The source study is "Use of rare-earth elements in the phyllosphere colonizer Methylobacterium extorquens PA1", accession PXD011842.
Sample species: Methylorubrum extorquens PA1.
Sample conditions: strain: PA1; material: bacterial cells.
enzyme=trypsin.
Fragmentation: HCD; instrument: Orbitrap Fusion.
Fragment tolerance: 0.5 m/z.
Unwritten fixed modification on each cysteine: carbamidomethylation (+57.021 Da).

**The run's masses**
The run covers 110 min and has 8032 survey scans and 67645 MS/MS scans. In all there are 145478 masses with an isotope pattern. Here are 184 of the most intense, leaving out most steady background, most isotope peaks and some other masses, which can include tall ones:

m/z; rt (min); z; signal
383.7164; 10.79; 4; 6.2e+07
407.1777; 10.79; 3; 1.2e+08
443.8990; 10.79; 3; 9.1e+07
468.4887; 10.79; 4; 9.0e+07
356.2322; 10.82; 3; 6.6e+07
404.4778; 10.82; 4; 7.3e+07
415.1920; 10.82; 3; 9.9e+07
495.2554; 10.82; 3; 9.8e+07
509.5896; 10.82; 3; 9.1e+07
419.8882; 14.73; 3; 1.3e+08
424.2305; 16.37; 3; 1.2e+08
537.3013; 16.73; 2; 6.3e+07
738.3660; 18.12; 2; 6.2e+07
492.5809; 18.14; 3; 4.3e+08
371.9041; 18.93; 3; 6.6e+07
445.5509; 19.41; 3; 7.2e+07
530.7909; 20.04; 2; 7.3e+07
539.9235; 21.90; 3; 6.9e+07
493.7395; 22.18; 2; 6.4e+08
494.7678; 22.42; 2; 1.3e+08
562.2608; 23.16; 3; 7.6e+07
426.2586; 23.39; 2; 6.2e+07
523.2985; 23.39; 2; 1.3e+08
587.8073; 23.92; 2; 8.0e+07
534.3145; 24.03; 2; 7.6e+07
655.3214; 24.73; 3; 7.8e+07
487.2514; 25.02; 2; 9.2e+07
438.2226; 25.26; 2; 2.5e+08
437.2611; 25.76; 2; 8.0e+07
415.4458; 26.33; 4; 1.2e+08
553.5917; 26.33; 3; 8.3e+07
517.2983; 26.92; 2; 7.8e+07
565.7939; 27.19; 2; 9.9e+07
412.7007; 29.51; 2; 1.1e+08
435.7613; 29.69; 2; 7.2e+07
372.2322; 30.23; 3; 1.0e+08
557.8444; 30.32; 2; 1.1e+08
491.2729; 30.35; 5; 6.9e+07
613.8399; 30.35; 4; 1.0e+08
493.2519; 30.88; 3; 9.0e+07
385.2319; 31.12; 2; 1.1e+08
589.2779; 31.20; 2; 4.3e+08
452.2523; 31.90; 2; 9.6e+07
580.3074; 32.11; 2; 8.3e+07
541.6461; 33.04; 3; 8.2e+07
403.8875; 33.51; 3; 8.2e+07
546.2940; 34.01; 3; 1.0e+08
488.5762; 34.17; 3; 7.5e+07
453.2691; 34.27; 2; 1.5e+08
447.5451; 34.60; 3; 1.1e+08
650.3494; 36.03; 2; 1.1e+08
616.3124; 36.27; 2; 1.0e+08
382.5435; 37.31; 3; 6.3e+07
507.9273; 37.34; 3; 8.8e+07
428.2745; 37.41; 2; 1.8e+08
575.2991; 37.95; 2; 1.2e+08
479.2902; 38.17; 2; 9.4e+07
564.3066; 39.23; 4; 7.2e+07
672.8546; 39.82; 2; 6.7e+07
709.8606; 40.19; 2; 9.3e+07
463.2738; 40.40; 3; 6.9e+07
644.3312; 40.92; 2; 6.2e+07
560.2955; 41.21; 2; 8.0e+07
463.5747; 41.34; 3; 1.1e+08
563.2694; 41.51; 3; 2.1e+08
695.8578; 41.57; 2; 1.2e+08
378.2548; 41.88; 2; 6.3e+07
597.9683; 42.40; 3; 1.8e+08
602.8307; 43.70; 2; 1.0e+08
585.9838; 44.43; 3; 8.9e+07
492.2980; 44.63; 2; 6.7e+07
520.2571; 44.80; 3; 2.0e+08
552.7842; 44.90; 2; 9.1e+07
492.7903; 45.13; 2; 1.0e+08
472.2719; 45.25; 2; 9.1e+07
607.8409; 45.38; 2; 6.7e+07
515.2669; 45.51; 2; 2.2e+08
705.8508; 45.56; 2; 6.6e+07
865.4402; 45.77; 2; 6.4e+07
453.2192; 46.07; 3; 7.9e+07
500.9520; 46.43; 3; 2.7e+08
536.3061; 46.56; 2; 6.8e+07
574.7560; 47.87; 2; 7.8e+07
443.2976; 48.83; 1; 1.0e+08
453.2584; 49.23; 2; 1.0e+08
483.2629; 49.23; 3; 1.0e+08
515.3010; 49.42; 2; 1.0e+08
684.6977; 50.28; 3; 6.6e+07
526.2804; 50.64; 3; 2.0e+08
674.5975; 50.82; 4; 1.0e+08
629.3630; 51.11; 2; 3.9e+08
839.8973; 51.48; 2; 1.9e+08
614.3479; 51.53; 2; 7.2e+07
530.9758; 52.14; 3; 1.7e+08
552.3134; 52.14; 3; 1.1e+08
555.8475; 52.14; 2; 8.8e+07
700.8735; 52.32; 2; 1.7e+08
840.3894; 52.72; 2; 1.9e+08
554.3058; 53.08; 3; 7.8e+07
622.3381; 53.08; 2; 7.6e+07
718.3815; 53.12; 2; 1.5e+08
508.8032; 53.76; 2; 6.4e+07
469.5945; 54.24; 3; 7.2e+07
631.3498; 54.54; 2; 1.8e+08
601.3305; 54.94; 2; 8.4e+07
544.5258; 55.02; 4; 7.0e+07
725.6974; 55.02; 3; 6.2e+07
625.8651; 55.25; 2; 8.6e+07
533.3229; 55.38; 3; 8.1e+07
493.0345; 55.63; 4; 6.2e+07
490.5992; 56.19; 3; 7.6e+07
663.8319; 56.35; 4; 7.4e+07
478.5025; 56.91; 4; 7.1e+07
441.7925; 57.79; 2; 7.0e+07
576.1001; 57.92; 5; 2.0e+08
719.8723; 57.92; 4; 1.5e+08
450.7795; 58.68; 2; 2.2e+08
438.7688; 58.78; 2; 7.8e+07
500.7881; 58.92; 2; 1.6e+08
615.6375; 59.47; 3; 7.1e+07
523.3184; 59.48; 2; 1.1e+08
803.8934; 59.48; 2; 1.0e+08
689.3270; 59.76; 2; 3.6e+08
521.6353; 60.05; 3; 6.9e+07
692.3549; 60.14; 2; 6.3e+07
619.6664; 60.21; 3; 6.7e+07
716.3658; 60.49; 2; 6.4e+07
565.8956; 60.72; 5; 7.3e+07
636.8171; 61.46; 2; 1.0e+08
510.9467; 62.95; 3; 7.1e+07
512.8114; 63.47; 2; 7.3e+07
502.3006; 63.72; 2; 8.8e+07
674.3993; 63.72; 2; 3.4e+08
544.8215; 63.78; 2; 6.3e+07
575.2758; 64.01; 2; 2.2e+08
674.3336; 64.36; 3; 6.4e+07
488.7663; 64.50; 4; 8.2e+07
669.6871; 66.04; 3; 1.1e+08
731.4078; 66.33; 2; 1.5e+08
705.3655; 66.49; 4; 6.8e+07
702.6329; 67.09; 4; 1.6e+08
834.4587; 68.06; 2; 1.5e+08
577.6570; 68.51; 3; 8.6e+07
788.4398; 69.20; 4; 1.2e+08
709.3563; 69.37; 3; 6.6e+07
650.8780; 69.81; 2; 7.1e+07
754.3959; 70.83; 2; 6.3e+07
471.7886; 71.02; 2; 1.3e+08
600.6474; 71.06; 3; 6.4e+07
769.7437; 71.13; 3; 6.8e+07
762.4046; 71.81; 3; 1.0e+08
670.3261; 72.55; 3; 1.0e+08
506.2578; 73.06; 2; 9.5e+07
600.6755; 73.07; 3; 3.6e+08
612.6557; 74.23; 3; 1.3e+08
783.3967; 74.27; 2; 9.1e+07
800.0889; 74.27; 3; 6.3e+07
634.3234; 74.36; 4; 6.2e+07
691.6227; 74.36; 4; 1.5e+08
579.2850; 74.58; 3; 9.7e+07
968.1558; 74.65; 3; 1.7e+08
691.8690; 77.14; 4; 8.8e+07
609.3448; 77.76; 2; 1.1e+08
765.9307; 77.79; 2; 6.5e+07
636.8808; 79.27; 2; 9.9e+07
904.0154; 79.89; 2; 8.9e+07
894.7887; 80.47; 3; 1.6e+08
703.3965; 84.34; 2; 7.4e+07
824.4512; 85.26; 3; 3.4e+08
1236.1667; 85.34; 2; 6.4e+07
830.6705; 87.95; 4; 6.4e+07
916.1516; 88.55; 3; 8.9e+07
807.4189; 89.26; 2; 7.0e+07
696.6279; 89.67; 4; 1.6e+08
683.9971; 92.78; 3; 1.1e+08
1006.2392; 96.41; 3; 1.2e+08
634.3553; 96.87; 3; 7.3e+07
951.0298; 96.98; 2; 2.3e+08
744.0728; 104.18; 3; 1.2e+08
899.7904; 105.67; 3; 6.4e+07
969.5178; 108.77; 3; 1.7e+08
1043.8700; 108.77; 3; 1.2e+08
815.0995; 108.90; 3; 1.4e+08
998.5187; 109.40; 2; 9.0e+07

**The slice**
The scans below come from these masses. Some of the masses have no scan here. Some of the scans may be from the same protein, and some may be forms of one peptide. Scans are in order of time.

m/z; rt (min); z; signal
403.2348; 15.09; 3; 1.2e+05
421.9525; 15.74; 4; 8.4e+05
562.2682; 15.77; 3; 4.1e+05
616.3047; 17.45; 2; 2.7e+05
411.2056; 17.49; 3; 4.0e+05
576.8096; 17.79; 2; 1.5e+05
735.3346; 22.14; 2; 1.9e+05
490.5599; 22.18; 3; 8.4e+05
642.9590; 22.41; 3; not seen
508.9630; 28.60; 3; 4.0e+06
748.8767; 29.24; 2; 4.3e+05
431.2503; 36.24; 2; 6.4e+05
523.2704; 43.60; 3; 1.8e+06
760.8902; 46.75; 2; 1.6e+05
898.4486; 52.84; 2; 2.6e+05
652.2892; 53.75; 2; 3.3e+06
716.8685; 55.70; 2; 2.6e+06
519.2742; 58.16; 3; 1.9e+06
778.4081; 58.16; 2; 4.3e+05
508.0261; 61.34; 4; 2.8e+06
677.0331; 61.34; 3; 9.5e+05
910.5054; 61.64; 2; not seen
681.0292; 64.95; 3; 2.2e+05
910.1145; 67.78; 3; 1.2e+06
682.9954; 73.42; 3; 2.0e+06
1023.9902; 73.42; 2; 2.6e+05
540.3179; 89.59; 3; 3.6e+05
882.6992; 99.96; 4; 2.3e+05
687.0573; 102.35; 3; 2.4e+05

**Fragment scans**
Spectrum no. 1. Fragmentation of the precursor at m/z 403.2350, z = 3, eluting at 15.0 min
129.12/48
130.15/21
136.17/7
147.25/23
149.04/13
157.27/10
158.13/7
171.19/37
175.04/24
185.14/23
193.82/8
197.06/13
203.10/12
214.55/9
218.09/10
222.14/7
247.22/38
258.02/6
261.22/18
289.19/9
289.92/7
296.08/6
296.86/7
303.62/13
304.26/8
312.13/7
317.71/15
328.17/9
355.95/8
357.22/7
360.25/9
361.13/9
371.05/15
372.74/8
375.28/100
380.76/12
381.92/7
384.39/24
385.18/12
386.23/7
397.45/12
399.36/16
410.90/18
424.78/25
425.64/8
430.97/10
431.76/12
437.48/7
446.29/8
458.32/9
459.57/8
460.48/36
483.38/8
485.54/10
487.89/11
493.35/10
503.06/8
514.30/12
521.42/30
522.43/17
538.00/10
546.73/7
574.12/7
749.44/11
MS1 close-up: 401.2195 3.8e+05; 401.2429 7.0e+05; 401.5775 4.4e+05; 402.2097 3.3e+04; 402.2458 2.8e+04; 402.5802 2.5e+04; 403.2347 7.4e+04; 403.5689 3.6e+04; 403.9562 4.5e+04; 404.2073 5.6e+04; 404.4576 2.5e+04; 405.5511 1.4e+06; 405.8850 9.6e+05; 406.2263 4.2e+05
Fragment annotation:
- y1 +K, 147.25
- y2 +A, 218.09
- y3 +A, 289.19
- y4 +A, 360.25
- b3(2+) +GRV, 157.27
- b4 +A, 384.39
- b5 +H, 521.42
- b5(2+), 261.22
- b6(2+) +L, 317.71
- b7 +D, 749.44
- b7(2+), 375.28
- b8(2+) +V, 424.78
- b9(2+) +A, 460.48
- y1-18, 129.12
- precursor-18(3+), 397.45
Call: GRVAHLDVAAAK [high, 99%]
Source protein: Xanthine dehydrogenase family protein molybdopterin-binding subunit (KEC54_15770, A0AAX3W970, Methylorubrum extorquens)

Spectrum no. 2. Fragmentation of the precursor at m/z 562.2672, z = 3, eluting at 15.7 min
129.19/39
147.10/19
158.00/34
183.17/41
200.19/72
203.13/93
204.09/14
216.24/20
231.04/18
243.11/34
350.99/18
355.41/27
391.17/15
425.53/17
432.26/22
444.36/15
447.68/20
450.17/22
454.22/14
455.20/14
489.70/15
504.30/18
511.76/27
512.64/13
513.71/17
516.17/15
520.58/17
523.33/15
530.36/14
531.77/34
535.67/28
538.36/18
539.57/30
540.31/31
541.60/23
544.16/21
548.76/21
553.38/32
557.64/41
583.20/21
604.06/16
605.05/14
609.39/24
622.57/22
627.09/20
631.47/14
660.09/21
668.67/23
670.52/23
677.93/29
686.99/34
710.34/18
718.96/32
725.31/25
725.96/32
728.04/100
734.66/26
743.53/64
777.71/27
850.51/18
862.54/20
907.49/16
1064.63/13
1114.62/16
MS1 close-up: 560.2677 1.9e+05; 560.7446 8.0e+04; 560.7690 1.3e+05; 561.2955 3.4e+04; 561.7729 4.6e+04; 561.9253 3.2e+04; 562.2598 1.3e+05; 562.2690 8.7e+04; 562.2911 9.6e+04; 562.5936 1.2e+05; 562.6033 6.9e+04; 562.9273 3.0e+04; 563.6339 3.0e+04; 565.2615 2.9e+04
Fragment annotation:
- y1 +K, 147.10
- y8, 862.54
- y10 +MA, 1064.63
- y11(2+) +T, 583.20
- y12(2+) +S, 627.09
- y13(2+) +S, 670.52
- y14(2+) +D, 728.04
- y15(2+) +V, 777.71
- b2 +MV, 231.04
- b9(2+), 447.68
- y1-18, 129.19
- b11-18(2+), 531.77
- a2, 203.13
Call: MVDSSTMAAADKDKSK [high, 99%]
Source protein: Protein RecA (recA, A0A1S1P431, Methylorubrum extorquens)

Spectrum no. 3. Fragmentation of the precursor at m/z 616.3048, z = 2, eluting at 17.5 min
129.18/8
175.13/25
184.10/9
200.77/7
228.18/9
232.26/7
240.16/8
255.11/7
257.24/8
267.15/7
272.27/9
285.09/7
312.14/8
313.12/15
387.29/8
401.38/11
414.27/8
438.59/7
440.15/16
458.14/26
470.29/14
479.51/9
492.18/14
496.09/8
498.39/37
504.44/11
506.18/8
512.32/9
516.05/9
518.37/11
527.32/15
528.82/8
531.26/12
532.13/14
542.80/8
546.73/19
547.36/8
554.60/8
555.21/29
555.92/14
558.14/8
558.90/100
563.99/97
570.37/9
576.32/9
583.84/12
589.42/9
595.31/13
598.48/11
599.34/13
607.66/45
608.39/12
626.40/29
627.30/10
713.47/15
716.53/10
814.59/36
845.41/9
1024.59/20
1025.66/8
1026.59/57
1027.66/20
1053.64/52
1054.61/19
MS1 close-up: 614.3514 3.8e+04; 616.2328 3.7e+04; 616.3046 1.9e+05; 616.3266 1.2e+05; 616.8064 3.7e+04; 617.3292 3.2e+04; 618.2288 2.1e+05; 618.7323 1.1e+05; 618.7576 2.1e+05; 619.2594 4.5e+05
Fragment annotation:
- y1 +R, 175.13
- y5, 532.13
- y7 +AI, 716.53
- y8 +E, 845.41
- y10(2+) +RD, 558.90
- b2 +DR, 272.27
- b3 +D, 387.29
- b4 +E, 516.05
- y2-17, 257.24
- y4-17, 458.14
- y8-18(2+), 414.27
- b2-17, 255.11
- b4-18, 498.39
- precursor-18(2+), 607.66
Call: DRDEAIGNSVR [high, 98%]
Source protein: Protein RecA (recA, A0A1S1P431, Methylorubrum extorquens)

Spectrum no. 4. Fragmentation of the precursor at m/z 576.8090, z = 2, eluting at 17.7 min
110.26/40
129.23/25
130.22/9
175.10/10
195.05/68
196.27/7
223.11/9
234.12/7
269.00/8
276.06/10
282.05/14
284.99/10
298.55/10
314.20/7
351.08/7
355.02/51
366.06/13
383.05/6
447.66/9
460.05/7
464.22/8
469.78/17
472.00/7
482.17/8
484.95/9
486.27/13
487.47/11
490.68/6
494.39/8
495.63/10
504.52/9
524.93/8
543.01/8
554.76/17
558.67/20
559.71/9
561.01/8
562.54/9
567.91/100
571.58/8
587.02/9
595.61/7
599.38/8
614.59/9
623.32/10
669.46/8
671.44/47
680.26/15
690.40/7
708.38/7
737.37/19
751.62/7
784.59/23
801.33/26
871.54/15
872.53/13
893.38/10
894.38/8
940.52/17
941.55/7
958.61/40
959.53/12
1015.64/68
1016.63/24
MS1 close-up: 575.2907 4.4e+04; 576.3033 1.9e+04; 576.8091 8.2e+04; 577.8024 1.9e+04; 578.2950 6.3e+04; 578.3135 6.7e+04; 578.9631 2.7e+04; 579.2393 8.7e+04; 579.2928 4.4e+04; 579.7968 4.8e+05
Fragment annotation:
- y1 +R, 175.10
- y2 +T, 276.06
- y4 +PL, 486.27
- y5 +Q, 614.59
- y6 +G, 671.44
- y7 +I, 784.59
- y8 +S, 871.54
- y9 +S, 958.61
- y10 +G, 1015.64
- b2 +HG, 195.05
- b3 +S, 282.05
- b5 +SI, 482.17
- y9-18, 940.52
- b4-18, 351.08
- b5-18, 464.22
- precursor-18(2+), 567.91
- y9 13C, 959.53
- y10 13C, 1016.63
Call: HGSSIGQPLTR [high, 99%]
Source protein: Xanthine dehydrogenase family protein molybdopterin-binding subunit (KEC54_15770, A0AAX3W970, Methylorubrum extorquens)

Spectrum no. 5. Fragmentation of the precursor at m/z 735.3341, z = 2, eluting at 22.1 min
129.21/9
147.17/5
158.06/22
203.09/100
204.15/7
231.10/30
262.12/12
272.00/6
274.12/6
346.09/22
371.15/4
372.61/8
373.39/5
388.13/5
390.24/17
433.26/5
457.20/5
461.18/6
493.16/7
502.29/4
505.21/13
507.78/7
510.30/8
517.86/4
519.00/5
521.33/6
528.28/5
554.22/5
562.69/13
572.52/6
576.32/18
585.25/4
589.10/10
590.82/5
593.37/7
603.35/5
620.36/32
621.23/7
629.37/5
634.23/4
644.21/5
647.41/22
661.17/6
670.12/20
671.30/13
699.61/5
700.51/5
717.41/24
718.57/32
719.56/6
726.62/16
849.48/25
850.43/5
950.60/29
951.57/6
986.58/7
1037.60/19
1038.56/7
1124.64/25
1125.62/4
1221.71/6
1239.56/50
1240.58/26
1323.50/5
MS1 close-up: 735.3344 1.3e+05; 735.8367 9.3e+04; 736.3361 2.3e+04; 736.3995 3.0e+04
Compared with scan 2, the neutral mass is about 215.13 Da lighter. Shared peaks include that scan's b2 and y1. Moved by the same mass, divided by the ion's charge: scan 2's y8 to 647.41 (y6 here), y10 to 849.48 (y8 here), y13(2+) to 562.69 (y11(2+) here), y14(2+) to 620.36 (y12(2+) here), y15(2+) to 670.12 (y13(2+) here).
Fragment annotation:
- y1 +K, 147.17
- y2 +D, 262.12
- y3 +K, 390.24
- y4 +D, 505.21
- y5 +A, 576.32
- y6 +A, 647.41
- y7 +A, 718.57
- y8 +M, 849.48
- y9 +T, 950.60
- y10 +S, 1037.60
- y11 +S, 1124.64
- y11(2+), 562.69
- y12 +D, 1239.56
- y12(2+), 620.36
- y13(2+) +V, 670.12
- b2 +MV, 231.10
- b3 +D, 346.09
- b4 +S, 433.26
- b13, 1323.50
- y1-18, 129.21
- y6-18, 629.37
- y7-18, 700.51
- y10-18(2+), 510.30
- b5-18, 502.29
- b6-18, 603.35
- a2, 203.09
- a6, 593.37
- precursor-18(2+), 726.62
- y7 13C, 719.56
- y8 13C, 850.43
- y9 13C, 951.57
- y10 13C, 1038.56
- y11 13C, 1125.62
- y12 13C, 1240.58
Call: MVDSSTMAAADKDK [high, 99%]
Source protein: Protein RecA (recA, A0A1S1P431, Methylorubrum extorquens)

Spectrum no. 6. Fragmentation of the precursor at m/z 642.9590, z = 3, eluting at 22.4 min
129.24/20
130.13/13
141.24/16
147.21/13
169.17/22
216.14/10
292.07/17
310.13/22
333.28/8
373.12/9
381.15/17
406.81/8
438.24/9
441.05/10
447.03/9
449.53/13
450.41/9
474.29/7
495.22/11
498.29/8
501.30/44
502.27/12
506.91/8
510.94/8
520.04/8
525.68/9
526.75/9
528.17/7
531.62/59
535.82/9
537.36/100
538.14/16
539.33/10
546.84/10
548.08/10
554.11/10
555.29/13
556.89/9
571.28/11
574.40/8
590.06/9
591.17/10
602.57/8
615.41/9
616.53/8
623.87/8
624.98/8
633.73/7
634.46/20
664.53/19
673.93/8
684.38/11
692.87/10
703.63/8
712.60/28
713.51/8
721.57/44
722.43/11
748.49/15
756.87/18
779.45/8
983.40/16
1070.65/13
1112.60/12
Fragment annotation: none
Call: no reliable match

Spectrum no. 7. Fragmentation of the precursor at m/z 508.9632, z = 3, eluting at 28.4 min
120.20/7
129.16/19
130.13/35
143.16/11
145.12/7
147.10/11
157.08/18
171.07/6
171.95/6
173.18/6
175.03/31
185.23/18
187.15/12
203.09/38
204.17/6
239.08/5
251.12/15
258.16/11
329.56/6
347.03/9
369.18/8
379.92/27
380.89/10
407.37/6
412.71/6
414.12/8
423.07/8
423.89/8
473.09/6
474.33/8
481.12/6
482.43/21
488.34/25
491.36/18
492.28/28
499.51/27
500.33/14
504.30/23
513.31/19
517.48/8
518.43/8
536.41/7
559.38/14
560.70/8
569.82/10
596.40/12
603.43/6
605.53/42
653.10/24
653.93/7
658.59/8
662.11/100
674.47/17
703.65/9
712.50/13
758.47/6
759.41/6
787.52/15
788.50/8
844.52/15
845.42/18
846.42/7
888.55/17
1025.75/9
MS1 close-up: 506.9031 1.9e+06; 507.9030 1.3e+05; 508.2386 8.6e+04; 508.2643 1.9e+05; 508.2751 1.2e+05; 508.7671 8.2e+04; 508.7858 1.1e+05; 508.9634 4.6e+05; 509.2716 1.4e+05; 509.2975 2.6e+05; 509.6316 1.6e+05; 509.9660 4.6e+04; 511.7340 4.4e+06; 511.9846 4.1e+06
Fragment annotation:
- y1 +K, 147.10
- y4 +AQK, 474.33
- y5 +E, 603.43
- y6 +A, 674.47
- y7 +I, 787.52
- y8 +T, 888.55
- y9 +H, 1025.75
- y9(2+), 513.31
- y10(2+) +L, 569.82
- y11(2+) +A, 605.53
- y12(2+) +L, 662.11
- y13(2+) +T, 712.50
- b2 +TT, 203.09
- y1-18, 129.16
- y1-17, 130.13
- y9-18(2+), 504.30
- y11-18(2+), 596.40
- y12-18(2+), 653.10
- b4-18, 369.18
- b5-18, 482.43
- b10-18(2+), 517.48
- a2, 175.03
- y7 13C, 788.50
Call: TTLALHTIAEAQKK [high, 99%]
Source protein: Protein RecA (recA, A0A1S1P431, Methylorubrum extorquens)

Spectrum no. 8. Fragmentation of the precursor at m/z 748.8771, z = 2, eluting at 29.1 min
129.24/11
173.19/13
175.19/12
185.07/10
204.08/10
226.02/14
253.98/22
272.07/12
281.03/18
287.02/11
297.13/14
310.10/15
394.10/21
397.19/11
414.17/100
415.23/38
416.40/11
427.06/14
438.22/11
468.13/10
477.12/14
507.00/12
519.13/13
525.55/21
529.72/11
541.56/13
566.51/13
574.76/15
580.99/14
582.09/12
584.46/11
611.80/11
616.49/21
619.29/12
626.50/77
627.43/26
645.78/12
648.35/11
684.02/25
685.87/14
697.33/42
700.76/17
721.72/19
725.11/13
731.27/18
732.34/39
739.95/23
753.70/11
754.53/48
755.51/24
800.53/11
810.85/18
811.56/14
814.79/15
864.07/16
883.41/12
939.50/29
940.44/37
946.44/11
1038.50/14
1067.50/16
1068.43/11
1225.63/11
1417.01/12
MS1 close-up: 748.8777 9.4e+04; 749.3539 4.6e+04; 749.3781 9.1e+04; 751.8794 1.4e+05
Fragment annotation:
- y1 +R, 175.19
- y4 +PAA, 414.17
- y6 +PD, 626.50
- y7 +A, 697.33
- y8 +G, 754.53
- y10 +GQ, 939.50
- y11 +Q, 1067.50
- y13 +SA, 1225.63
- b3 +ASI, 272.07
- b9, 800.53
- y4-17, 397.19
- precursor-18(2+), 739.95
- y4 13C, 415.23
- y6 13C, 627.43
- y8 13C, 755.51
- y11 13C, 1068.43
Call: ASISAQGQGAPDPAAR [high, 99%]
Source protein: Xanthine dehydrogenase family protein molybdopterin-binding subunit (KEC54_15770, A0AAX3W970, Methylorubrum extorquens)

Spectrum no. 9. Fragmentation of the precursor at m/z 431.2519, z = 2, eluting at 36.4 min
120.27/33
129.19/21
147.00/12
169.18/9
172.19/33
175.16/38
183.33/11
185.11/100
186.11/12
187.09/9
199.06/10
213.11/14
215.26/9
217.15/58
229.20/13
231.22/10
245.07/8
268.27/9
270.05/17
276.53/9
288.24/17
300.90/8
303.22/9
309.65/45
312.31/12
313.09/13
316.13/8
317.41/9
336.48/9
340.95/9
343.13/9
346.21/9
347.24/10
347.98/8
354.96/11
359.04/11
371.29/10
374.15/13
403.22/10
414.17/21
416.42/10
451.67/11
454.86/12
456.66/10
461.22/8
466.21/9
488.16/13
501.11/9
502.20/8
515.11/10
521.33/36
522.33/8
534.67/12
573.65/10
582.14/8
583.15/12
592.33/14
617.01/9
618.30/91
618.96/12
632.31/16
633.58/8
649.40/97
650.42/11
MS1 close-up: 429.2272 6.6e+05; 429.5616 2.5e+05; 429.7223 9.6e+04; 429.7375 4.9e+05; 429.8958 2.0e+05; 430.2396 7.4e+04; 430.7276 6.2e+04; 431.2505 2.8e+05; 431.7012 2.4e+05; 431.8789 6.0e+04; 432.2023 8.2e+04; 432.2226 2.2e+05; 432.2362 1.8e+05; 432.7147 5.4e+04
Fragment annotation:
- y1 +R, 175.16
- y3 +AG, 303.22
- y4 +A, 374.15
- y5 +F, 521.33
- y6 +A, 592.33
- y7 +G, 649.40
- b2 +LV, 213.11
- b3 +G, 270.05
- b5 +AF, 488.16
- a2, 185.11
- imm. F, 120.27
- y5 13C, 522.33
- y7 13C, 650.42
Call: LVGAFAAGR [high, 99%]
Source protein: Xanthine dehydrogenase family protein molybdopterin-binding subunit (KEC54_15770, A0AAX3W970, Methylorubrum extorquens)

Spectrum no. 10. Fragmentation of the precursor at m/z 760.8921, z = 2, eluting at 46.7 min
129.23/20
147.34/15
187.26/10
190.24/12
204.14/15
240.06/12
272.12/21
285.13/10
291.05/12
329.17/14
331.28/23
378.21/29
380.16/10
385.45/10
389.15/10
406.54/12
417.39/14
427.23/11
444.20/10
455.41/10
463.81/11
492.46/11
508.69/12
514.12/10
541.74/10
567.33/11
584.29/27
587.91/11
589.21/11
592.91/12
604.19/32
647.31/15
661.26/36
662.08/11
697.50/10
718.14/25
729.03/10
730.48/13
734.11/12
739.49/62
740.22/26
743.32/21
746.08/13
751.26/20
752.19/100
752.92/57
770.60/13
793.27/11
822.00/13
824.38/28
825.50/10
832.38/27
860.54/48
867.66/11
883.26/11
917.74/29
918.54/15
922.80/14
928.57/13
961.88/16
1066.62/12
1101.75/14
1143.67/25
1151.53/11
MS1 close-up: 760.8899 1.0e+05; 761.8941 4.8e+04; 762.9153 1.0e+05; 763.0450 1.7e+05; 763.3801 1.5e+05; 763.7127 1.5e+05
Fragment annotation:
- y1 +K, 147.34
- y2 +G, 204.14
- y3 +S, 291.05
- y4 +S, 378.21
- y6 +PE, 604.19
- y7 +G, 661.26
- y7(2+), 331.28
- y8 +Y, 824.38
- y10 +EI, 1066.62
- b4, 455.41
- b5 +E, 584.29
- b6 +I, 697.50
- b7 +Y, 860.54
- b10 +GPE, 1143.67
- b2-17, 240.06
- b5-17, 567.33
- a4, 427.23
- precursor-18(2+), 752.19
- y7 13C, 662.08
- y8 13C, 825.50
Call: (carb)-GRVVEIYGPESSGK [medium, 65%]
Source protein: Protein RecA (recA, A0A1S1P431, Methylorubrum extorquens), if the peptide is right

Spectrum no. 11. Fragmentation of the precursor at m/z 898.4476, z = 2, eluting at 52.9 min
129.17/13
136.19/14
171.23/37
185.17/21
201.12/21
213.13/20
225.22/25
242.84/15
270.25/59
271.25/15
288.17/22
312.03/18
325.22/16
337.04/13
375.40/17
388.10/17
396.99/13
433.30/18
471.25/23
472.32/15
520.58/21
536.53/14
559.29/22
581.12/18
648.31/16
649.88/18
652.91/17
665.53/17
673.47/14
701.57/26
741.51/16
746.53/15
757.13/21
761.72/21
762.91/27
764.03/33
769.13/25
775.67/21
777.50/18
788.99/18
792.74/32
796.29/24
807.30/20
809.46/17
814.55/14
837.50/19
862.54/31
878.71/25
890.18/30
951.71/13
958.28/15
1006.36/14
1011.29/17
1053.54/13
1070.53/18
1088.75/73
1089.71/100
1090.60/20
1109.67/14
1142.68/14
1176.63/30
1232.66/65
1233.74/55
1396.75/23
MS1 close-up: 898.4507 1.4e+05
Fragment annotation:
- y6, 559.29
- y9 +TTT, 862.54
- y11 +PE, 1088.75
- y13 +GS, 1232.66
- y15(2+) +MY, 764.03
- b2 +IG, 171.23
- b3 +V, 270.25
- y1-18, 129.17
- a8, 777.50
- imm. Y, 136.19
- y13 13C, 1233.74
Call: IGVMYGSPETTTGGNALK [fairly high, 85%]
Source protein: Protein RecA (recA, A0A1S1P431, Methylorubrum extorquens)

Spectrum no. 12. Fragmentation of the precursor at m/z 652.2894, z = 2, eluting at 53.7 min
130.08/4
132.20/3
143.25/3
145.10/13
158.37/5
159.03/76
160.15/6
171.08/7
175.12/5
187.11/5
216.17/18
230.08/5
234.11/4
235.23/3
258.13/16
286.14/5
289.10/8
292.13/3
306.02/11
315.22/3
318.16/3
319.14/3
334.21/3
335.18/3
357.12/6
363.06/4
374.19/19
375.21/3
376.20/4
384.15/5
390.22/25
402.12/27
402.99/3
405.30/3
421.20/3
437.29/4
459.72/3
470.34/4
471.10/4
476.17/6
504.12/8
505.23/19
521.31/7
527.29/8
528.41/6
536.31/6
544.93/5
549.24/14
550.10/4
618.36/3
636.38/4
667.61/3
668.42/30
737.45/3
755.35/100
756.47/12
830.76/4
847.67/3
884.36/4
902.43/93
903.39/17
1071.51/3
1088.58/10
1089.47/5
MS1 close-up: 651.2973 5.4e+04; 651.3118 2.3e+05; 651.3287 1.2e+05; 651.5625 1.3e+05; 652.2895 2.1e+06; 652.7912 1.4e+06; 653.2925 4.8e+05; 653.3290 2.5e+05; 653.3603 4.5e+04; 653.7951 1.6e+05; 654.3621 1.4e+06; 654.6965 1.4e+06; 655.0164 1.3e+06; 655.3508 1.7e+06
Fragment annotation:
- y1 +R, 175.12
- y3 +SQ, 390.22
- y4 +D, 505.23
- y5 +Y, 668.42
- y6 +S, 755.35
- y7 +F, 902.43
- y8 +W, 1088.58
- b2 +SG, 145.10
- b3 +A, 216.17
- b4 +W, 402.12
- b5 +F, 549.24
- b6 +S, 636.38
- y2-17, 286.14
- y7-18, 884.36
- y8-17, 1071.51
- b4-18, 384.15
- b6-18, 618.36
- a4, 374.19
- a5, 521.31
- imm. W, 159.03
- b4 13C, 402.99
- b5 13C, 550.10
- y6 13C, 756.47
- y7 13C, 903.39
- y8 13C, 1089.47
Call: SGAWFSYDSQR [high, 99%]
Source protein: Protein RecA (recA, A0A1S1P431, Methylorubrum extorquens)

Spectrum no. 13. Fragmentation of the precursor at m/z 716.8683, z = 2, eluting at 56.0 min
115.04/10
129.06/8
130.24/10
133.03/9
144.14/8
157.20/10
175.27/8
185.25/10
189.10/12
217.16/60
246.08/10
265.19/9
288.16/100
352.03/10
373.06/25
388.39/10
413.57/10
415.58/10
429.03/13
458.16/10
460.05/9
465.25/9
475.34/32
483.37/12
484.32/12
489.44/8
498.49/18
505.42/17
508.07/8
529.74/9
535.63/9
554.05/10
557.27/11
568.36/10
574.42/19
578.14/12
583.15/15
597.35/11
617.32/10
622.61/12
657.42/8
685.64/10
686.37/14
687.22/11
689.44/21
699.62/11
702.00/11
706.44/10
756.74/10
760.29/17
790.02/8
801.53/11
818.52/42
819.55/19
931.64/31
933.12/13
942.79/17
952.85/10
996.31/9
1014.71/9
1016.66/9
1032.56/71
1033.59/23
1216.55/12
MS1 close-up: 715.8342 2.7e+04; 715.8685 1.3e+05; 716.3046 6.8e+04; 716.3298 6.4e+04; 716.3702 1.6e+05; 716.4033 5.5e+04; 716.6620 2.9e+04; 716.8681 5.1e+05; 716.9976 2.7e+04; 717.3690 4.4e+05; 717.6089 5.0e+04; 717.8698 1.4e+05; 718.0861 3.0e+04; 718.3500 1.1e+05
Fragment annotation:
- y1 +R, 175.27
- y4 +GGV, 388.39
- y5 +S, 475.34
- y6 +V, 574.42
- y7 +D, 689.44
- y8 +E, 818.52
- y9 +I, 931.64
- y10 +T, 1032.56
- b2 +SE, 217.16
- b3 +A, 288.16
- y1-18, 157.20
- b5-18, 484.32
- b6-18, 597.35
- a2, 189.10
- y8 13C, 819.55
- y10 13C, 1033.59
Call: SEAITIEDVSGGVR [high, 99%]
Source protein: Enoyl-CoA hydratase/isomerase family protein (KEC54_20365, A0AAX3WB67, Methylorubrum extorquens)

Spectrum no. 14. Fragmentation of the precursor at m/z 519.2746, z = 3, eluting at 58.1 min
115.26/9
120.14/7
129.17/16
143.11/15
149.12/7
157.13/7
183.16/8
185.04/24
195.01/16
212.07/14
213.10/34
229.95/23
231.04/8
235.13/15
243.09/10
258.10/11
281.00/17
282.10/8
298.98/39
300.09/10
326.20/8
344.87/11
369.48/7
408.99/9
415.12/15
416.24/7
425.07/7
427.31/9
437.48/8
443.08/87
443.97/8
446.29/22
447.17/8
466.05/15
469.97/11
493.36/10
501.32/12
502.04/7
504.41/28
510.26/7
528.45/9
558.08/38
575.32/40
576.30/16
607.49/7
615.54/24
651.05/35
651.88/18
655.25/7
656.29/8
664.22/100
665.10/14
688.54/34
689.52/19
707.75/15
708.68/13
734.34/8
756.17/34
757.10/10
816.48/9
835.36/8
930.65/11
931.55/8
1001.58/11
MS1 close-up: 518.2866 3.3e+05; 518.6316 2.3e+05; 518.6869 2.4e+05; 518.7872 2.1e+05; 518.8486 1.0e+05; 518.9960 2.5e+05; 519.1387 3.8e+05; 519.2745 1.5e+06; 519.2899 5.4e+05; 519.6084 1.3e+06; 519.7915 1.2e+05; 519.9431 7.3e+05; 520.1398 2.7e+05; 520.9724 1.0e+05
Fragment annotation:
- y4, 446.29
- y5 +E, 575.32
- y6 +I, 688.54
- y6(2+), 344.87
- y7 +K, 816.48
- y7(2+), 408.99
- y8 +N, 930.65
- y8(2+), 466.05
- y9 +A, 1001.58
- y9(2+), 501.32
- y10(2+) +I, 558.08
- y11(2+) +D, 615.54
- y12(2+) +P, 664.22
- y12(3+), 443.08
- b2 +DN, 229.95
- y1-18, 157.13
- b2-18, 212.07
- b2-17, 213.10
- b4-17, 425.07
- a3, 298.98
- y4 13C, 447.17
- y5 13C, 576.30
- y6 13C, 689.52
- y8 13C, 931.55
Call: DNPDIANKIEASIR [high, 99%]
Source protein: Protein RecA (recA, A0A1S1P431, Methylorubrum extorquens)

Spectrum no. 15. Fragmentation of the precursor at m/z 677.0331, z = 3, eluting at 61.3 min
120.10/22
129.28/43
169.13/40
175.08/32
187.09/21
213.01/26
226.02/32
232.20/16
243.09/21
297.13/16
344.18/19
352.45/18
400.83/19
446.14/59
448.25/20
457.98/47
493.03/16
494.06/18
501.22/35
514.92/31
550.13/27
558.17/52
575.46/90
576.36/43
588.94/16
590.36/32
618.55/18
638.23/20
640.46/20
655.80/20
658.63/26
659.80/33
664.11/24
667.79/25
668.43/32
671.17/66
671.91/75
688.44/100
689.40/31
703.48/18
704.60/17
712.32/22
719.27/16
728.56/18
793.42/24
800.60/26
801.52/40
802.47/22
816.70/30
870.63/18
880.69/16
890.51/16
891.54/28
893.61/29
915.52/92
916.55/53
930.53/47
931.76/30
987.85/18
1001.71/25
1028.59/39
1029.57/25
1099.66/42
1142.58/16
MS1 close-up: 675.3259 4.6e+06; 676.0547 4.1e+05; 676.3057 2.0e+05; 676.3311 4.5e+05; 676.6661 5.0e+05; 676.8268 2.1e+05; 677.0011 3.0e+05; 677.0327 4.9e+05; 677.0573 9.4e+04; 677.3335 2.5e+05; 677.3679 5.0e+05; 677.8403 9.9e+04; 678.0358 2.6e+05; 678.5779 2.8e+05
Compared with scan 14, the neutral mass is about 473.28 Da heavier. Shared peaks include scan 14's y5, y6, y7, y8, y9, y9(2+), y10(2+) and y12(2+). Moved by the same mass: that scan's b2 to 703.48 (b6 here).
Fragment annotation:
- y1 +R, 175.08
- y4 +ASI, 446.14
- y5 +E, 575.46
- y6 +I, 688.44
- y7 +K, 816.70
- y8 +N, 930.53
- y9 +A, 1001.71
- y9(2+), 501.22
- y10(2+) +I, 558.17
- y12(2+) +PD, 664.11
- b6, 703.48
- b6(2+), 352.45
- b7 +P, 800.60
- b7(2+), 400.83
- b8 +D, 915.52
- b9 +I, 1028.59
- b9(2+), 514.92
- b10 +A, 1099.66
- b12(3+) +NK, 448.25
- b2-18, 187.09
- imm. F, 120.10
- y5 13C, 576.36
- y6 13C, 689.40
- b8 13C, 916.55
- b9 13C, 1029.57
Call: GFLRDNPDIANKIEASIR [high, 99%]
Source protein: Protein RecA (recA, A0A1S1P431, Methylorubrum extorquens)

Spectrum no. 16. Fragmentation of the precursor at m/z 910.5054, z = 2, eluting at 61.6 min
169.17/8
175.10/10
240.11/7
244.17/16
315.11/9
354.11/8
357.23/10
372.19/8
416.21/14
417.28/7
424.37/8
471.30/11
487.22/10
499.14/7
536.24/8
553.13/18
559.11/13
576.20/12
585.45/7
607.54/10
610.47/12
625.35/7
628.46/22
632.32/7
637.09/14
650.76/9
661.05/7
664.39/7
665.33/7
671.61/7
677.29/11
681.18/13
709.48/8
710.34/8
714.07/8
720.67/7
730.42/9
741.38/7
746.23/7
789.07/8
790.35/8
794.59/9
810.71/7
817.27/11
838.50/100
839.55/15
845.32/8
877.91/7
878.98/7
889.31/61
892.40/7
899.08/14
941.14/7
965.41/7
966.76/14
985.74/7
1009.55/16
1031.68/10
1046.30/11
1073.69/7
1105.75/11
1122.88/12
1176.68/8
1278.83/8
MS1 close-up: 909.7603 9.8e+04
Fragment annotation: none
Call: no reliable match

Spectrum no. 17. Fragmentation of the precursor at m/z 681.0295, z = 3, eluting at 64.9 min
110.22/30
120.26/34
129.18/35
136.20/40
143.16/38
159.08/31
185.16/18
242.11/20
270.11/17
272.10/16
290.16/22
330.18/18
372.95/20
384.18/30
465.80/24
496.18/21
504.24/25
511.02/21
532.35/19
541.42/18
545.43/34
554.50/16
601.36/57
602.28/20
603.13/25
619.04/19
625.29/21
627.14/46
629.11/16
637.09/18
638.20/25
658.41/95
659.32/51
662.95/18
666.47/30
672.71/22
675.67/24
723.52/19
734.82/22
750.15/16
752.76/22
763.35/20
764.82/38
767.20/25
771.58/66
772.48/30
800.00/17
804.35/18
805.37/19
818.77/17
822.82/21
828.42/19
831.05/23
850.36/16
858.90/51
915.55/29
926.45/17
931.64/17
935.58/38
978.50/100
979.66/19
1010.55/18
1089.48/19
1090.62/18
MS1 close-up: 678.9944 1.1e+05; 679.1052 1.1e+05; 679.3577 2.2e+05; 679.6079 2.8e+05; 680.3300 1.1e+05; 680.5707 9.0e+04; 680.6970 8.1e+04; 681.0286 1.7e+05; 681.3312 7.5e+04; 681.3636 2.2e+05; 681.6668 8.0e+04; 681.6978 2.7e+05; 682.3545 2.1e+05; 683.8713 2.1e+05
Fragment annotation:
- y2 +DR, 290.16
- y4 +VD, 504.24
- y5 +P, 601.36
- y6 +G, 658.41
- y7 +L, 771.58
- b6, 666.47
- b7 +G, 723.52
- b9 +PD, 935.58
- b11(2+) +AT, 554.50
- b12-18(2+), 627.14
- a2, 159.08
- imm. Y, 136.20
- y5 13C, 602.28
- y6 13C, 659.32
- y7 13C, 772.48
Call: SVRPLLGPDATYLGPVDDR [high, 99%]
Source protein: Glycosyltransferase family 4 protein (KEC54_00805, A0AAX3WLW5, Methylorubrum extorquens)

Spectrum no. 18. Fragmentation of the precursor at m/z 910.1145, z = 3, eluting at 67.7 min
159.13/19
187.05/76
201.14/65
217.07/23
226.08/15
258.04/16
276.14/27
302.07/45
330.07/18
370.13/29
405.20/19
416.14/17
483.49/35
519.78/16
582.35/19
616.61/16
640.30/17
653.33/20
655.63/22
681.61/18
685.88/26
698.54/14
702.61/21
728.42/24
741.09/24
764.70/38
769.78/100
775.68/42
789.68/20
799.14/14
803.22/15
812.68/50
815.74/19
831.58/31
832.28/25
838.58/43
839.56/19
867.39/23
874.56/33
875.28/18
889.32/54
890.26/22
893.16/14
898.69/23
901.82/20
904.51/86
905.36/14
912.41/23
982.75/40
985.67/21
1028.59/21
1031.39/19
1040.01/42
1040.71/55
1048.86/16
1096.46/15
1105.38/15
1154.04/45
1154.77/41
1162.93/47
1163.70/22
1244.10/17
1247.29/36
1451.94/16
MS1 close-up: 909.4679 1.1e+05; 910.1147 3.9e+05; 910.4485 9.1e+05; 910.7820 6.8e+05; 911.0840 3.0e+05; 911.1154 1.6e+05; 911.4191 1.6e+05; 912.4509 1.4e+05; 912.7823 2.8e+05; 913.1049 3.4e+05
Fragment annotation:
- y3 +GEA, 276.14
- y4 +E, 405.20
- y24(2+), 1244.10
- b3 +QNS, 330.07
- b15(2+), 799.14
- b20(2+), 1048.86
- b21(2+) +L, 1105.38
- b22(2+) +D, 1162.93
- y3-18, 258.04
- b2-17, 226.08
- b4-17, 370.13
- b6-17, 582.35
- b7-17, 653.33
- a3, 302.07
- precursor-18(3+), 904.51
Call: QNSGLVADRILETAKPTADDLDEGEA [fairly high, 90%]
Source protein: Protein RecA (recA, A0A1S1P431, Methylorubrum extorquens)

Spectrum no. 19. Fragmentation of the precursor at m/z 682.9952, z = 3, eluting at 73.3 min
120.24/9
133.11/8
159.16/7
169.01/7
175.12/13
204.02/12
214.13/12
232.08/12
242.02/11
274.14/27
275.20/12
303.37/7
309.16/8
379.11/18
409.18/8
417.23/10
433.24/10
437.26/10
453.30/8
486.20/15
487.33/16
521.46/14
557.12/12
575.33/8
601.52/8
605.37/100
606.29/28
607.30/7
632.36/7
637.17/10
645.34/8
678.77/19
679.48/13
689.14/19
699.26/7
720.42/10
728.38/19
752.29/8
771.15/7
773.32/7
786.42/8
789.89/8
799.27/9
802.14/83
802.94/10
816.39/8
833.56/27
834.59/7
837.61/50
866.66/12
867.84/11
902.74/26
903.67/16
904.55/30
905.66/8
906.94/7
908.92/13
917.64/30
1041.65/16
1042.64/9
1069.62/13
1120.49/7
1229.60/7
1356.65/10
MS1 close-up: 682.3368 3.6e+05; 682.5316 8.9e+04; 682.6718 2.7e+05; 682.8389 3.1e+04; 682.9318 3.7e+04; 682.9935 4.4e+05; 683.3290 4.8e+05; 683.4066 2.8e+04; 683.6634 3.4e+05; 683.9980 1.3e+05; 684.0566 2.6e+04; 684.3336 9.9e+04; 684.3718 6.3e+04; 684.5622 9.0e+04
Fragment annotation:
- y1 +R, 175.12
- y3 +YA, 409.18
- y5 +PV, 605.37
- y5(2+), 303.37
- y6 +D, 720.42
- y7 +L, 833.56
- y8 +A, 904.55
- y9 +H, 1041.65
- y9(2+), 521.46
- y12 +DAE, 1356.65
- y12(2+), 678.77
- y13(2+) +V, 728.38
- y13(3+), 486.20
- y14(2+) +F, 802.14
- y15(2+) +A, 837.61
- y16(2+) +C, 917.64
- y17(3+) +V, 645.34
- b3 +GGV, 214.13
- y7-17, 816.39
- a5 or y7(2+), 417.23
- y16-17(2+) or y16-18(2+), 908.92
- imm. F, 120.24
- y5 13C, 606.29
- y7 13C, 834.59
- y8 13C, 905.66
- y9 13C, 1042.64
Call: GGVCAFVDAEHALDPVYAR [high, 99%]
Source protein: Protein RecA (recA, A0A1S1P431, Methylorubrum extorquens)

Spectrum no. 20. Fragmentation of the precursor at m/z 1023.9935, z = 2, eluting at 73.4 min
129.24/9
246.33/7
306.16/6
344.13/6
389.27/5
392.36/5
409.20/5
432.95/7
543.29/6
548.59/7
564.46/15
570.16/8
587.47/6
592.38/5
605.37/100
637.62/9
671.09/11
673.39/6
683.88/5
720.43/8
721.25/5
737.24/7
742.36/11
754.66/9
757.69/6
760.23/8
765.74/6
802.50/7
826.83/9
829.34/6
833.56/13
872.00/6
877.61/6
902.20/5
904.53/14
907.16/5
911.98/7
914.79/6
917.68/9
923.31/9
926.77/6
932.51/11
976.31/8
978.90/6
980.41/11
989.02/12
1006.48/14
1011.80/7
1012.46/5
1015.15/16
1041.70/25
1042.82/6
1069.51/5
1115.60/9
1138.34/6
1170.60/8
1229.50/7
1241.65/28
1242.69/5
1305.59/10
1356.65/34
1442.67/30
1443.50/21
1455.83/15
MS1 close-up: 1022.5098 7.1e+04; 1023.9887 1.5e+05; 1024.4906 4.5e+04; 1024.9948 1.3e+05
The same neutral mass as scan 19, at another charge and at about the same time. Recurring here: that scan's y3, y5, y6, y7, y8, y9, y12 and y16(2+).
Fragment annotation:
- y2 +AR, 246.33
- y3 +Y, 409.20
- y5 +PV, 605.37
- y6 +D, 720.43
- y7 +L, 833.56
- y8 +A, 904.53
- y9 +H, 1041.70
- y10 +E, 1170.60
- y11 +A, 1241.65
- y12 +D, 1356.65
- y13 +V, 1455.83
- y16(2+) +CAF, 917.68
- b6, 592.38
- b9 +VDA, 877.61
- b10 +E, 1006.48
- b14, 1442.67
- y3-17, 392.36
- y5-18, 587.47
- b7-18, 673.39
- precursor-18(2+), 1015.15
- y6 13C, 721.25
- y9 13C, 1042.82
- y11 13C, 1242.69
- b14 13C, 1443.50
Call: GGVCAFVDAEHALDPVYAR [high, 99%]
Source protein: Protein RecA (recA, A0A1S1P431, Methylorubrum extorquens)

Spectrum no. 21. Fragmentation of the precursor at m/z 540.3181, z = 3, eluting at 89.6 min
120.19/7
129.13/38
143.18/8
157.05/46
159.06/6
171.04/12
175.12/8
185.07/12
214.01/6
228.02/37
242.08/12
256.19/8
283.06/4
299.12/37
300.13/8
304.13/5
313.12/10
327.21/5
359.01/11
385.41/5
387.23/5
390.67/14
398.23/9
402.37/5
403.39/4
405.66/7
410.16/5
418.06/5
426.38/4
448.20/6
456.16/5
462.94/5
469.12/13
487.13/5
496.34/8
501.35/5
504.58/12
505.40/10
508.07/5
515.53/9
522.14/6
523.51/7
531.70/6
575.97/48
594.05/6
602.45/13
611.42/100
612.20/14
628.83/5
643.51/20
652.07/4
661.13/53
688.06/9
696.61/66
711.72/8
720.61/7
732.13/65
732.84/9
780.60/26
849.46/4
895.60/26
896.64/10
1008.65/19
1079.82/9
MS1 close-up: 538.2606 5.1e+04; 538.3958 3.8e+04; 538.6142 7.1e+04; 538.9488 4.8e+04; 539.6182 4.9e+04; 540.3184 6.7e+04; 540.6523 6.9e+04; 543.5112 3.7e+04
Fragment annotation: none
Call: no peptide assigned

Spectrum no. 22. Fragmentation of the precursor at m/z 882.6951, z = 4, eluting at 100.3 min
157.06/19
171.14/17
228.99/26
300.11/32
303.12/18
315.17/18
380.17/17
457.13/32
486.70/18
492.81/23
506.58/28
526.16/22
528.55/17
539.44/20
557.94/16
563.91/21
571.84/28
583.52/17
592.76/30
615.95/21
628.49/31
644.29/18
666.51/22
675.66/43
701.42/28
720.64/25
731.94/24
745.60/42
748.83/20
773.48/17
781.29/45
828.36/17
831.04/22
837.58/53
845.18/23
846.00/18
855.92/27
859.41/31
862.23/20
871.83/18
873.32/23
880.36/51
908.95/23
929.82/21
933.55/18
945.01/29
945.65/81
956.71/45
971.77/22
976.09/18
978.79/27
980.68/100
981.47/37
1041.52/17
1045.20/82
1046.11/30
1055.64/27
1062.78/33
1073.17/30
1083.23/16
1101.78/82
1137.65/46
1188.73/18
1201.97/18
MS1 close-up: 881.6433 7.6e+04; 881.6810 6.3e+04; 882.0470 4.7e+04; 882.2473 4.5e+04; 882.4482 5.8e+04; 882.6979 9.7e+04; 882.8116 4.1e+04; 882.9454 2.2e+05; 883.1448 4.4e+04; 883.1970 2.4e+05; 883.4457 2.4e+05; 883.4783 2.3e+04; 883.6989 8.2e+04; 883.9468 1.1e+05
Fragment annotation:
- y6, 701.42
- y8(2+) +RD, 486.70
- y10(2+) +GL, 571.84
- y13(2+) +FEA, 745.60
- y15(2+) +QA, 845.18
- y16(2+) +A, 880.36
- y17(2+) +E, 945.01
- y18(2+) +A, 980.68
- y19(2+) +E, 1045.20
- y20(2+) +I, 1101.78
- b9, 956.71
- b10 +V, 1055.64
- b10(2+), 528.55
- b11(2+) +E, 592.76
- b12(2+) +A, 628.49
- b14(2+) +AI, 720.64
- a2 or y1-18, 157.06
Call: ALMRGEQGLVEAAIEAEAQAFEAGLRDPETQAR [high, 99%]
Source protein: Enoyl-CoA hydratase/isomerase family protein (KEC54_20365, A0AAX3WB67, Methylorubrum extorquens)

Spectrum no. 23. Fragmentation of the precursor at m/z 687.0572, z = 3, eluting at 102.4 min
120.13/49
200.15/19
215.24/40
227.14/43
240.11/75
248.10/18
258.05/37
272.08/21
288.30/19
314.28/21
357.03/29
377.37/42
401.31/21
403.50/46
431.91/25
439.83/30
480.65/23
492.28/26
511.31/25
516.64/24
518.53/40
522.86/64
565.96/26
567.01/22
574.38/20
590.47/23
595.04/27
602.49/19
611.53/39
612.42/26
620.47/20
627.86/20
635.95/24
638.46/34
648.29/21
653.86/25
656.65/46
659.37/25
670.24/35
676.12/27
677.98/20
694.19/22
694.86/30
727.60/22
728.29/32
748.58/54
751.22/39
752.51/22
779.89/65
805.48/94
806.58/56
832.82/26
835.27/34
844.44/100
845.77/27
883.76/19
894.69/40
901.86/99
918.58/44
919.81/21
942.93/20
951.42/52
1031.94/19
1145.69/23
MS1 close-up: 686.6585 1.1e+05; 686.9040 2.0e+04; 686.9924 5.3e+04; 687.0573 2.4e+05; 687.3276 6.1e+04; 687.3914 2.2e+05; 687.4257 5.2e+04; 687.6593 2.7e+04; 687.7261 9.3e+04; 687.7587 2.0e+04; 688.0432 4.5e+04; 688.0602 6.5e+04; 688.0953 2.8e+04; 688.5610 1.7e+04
Fragment annotation:
- y2 +LR, 288.30
- y3 +I, 401.31
- y5 +PL, 611.53
- y6 +H, 748.58
- y7 +G, 805.48
- y7(2+), 403.50
- y8 +L, 918.58
- y9(2+) +L, 516.64
- y10 +N, 1145.69
- y12(2+) +LE, 694.86
- y13(2+) +L, 751.22
- y14(2+) +G, 779.89
- y15(2+) +E, 844.44
- y16(2+) +D, 901.86
- y17(2+) +V, 951.42
- b3 +GTV, 258.05
- b12(2+), 627.86
- b13(2+) +G, 656.65
- b18(2+), 942.93
- b3-18, 240.11
- y7 13C, 806.58
Call: GTVDEGLLENLLGHPLILR [high, 99%]
Source protein: Anhydro-N-acetylmuramic acid kinase (anmK, A0A1S1P6V3, Methylorubrum extorquens)

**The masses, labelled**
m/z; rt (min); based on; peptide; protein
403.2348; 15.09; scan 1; GRVAHLDVAAAK; Xanthine dehydrogenase family protein molybdopterin-binding subunit (A0AAX3W970)
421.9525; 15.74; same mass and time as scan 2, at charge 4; MVDSSTMAAADKDKSK; recA
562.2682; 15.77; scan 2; MVDSSTMAAADKDKSK; recA
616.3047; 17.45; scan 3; DRDEAIGNSVR; recA
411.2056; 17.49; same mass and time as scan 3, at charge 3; DRDEAIGNSVR; recA
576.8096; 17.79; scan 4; HGSSIGQPLTR; Xanthine dehydrogenase family protein molybdopterin-binding subunit (A0AAX3W970)
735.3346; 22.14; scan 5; MVDSSTMAAADKDK; recA
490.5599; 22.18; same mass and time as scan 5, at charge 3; MVDSSTMAAADKDK; recA
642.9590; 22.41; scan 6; unknown; -
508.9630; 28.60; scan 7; TTLALHTIAEAQKK; recA
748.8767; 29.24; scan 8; ASISAQGQGAPDPAAR; Xanthine dehydrogenase family protein molybdopterin-binding subunit (A0AAX3W970)
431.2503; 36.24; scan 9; LVGAFAAGR; Xanthine dehydrogenase family protein molybdopterin-binding subunit (A0AAX3W970)
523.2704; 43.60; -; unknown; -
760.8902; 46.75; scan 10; (carb)-GRVVEIYGPESSGK (uncertain); recA, if the peptide is right
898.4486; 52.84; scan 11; IGVMYGSPETTTGGNALK; recA
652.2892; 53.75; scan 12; SGAWFSYDSQR; recA
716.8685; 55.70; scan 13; SEAITIEDVSGGVR; Enoyl-CoA hydratase/isomerase family protein (A0AAX3WB67)
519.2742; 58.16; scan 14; DNPDIANKIEASIR; recA
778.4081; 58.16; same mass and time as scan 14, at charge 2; DNPDIANKIEASIR; recA
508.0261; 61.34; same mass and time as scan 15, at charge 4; GFLRDNPDIANKIEASIR; recA
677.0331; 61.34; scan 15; GFLRDNPDIANKIEASIR; recA
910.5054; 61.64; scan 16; unknown; -
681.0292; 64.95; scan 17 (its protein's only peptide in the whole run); SVRPLLGPDATYLGPVDDR; Glycosyltransferase family 4 protein (A0AAX3WLW5) (rests on one peptide)
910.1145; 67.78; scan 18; QNSGLVADRILETAKPTADDLDEGEA; recA
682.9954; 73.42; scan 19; GGVCAFVDAEHALDPVYAR; recA
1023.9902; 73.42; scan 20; GGVCAFVDAEHALDPVYAR; recA
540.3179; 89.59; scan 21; unknown; -
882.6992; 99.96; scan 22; ALMRGEQGLVEAAIEAEAQAFEAGLRDPETQAR; Enoyl-CoA hydratase/isomerase family protein (A0AAX3WB67)
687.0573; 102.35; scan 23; GTVDEGLLENLLGHPLILR; anmK

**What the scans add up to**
- Scans 1, 4, 8 and 9: 4 peptides of Xanthine dehydrogenase family protein molybdopterin-binding subunit (KEC54_15770, A0AAX3W970, Methylorubrum extorquens). These scans cover residues 11-21, 56-67, 584-599 and 628-636 of its 747 residues.
- Scans 2, 3, 5, 7, 11, 12, 14, 15, 18, 19 and 20: 10 peptides of Protein RecA (recA, A0A1S1P431, Methylorubrum extorquens). These scans cover residues 8-23, 89-121, 215-232, 249-259, 303-313 and 323-366 of its 366 residues. Scan 10 may belong here too.
- Scans 13 and 22: 2 peptides of Enoyl-CoA hydratase/isomerase family protein (KEC54_20365, A0AAX3WB67, Methylorubrum extorquens). These scans cover residues 2-15 and 213-245 of its 254 residues.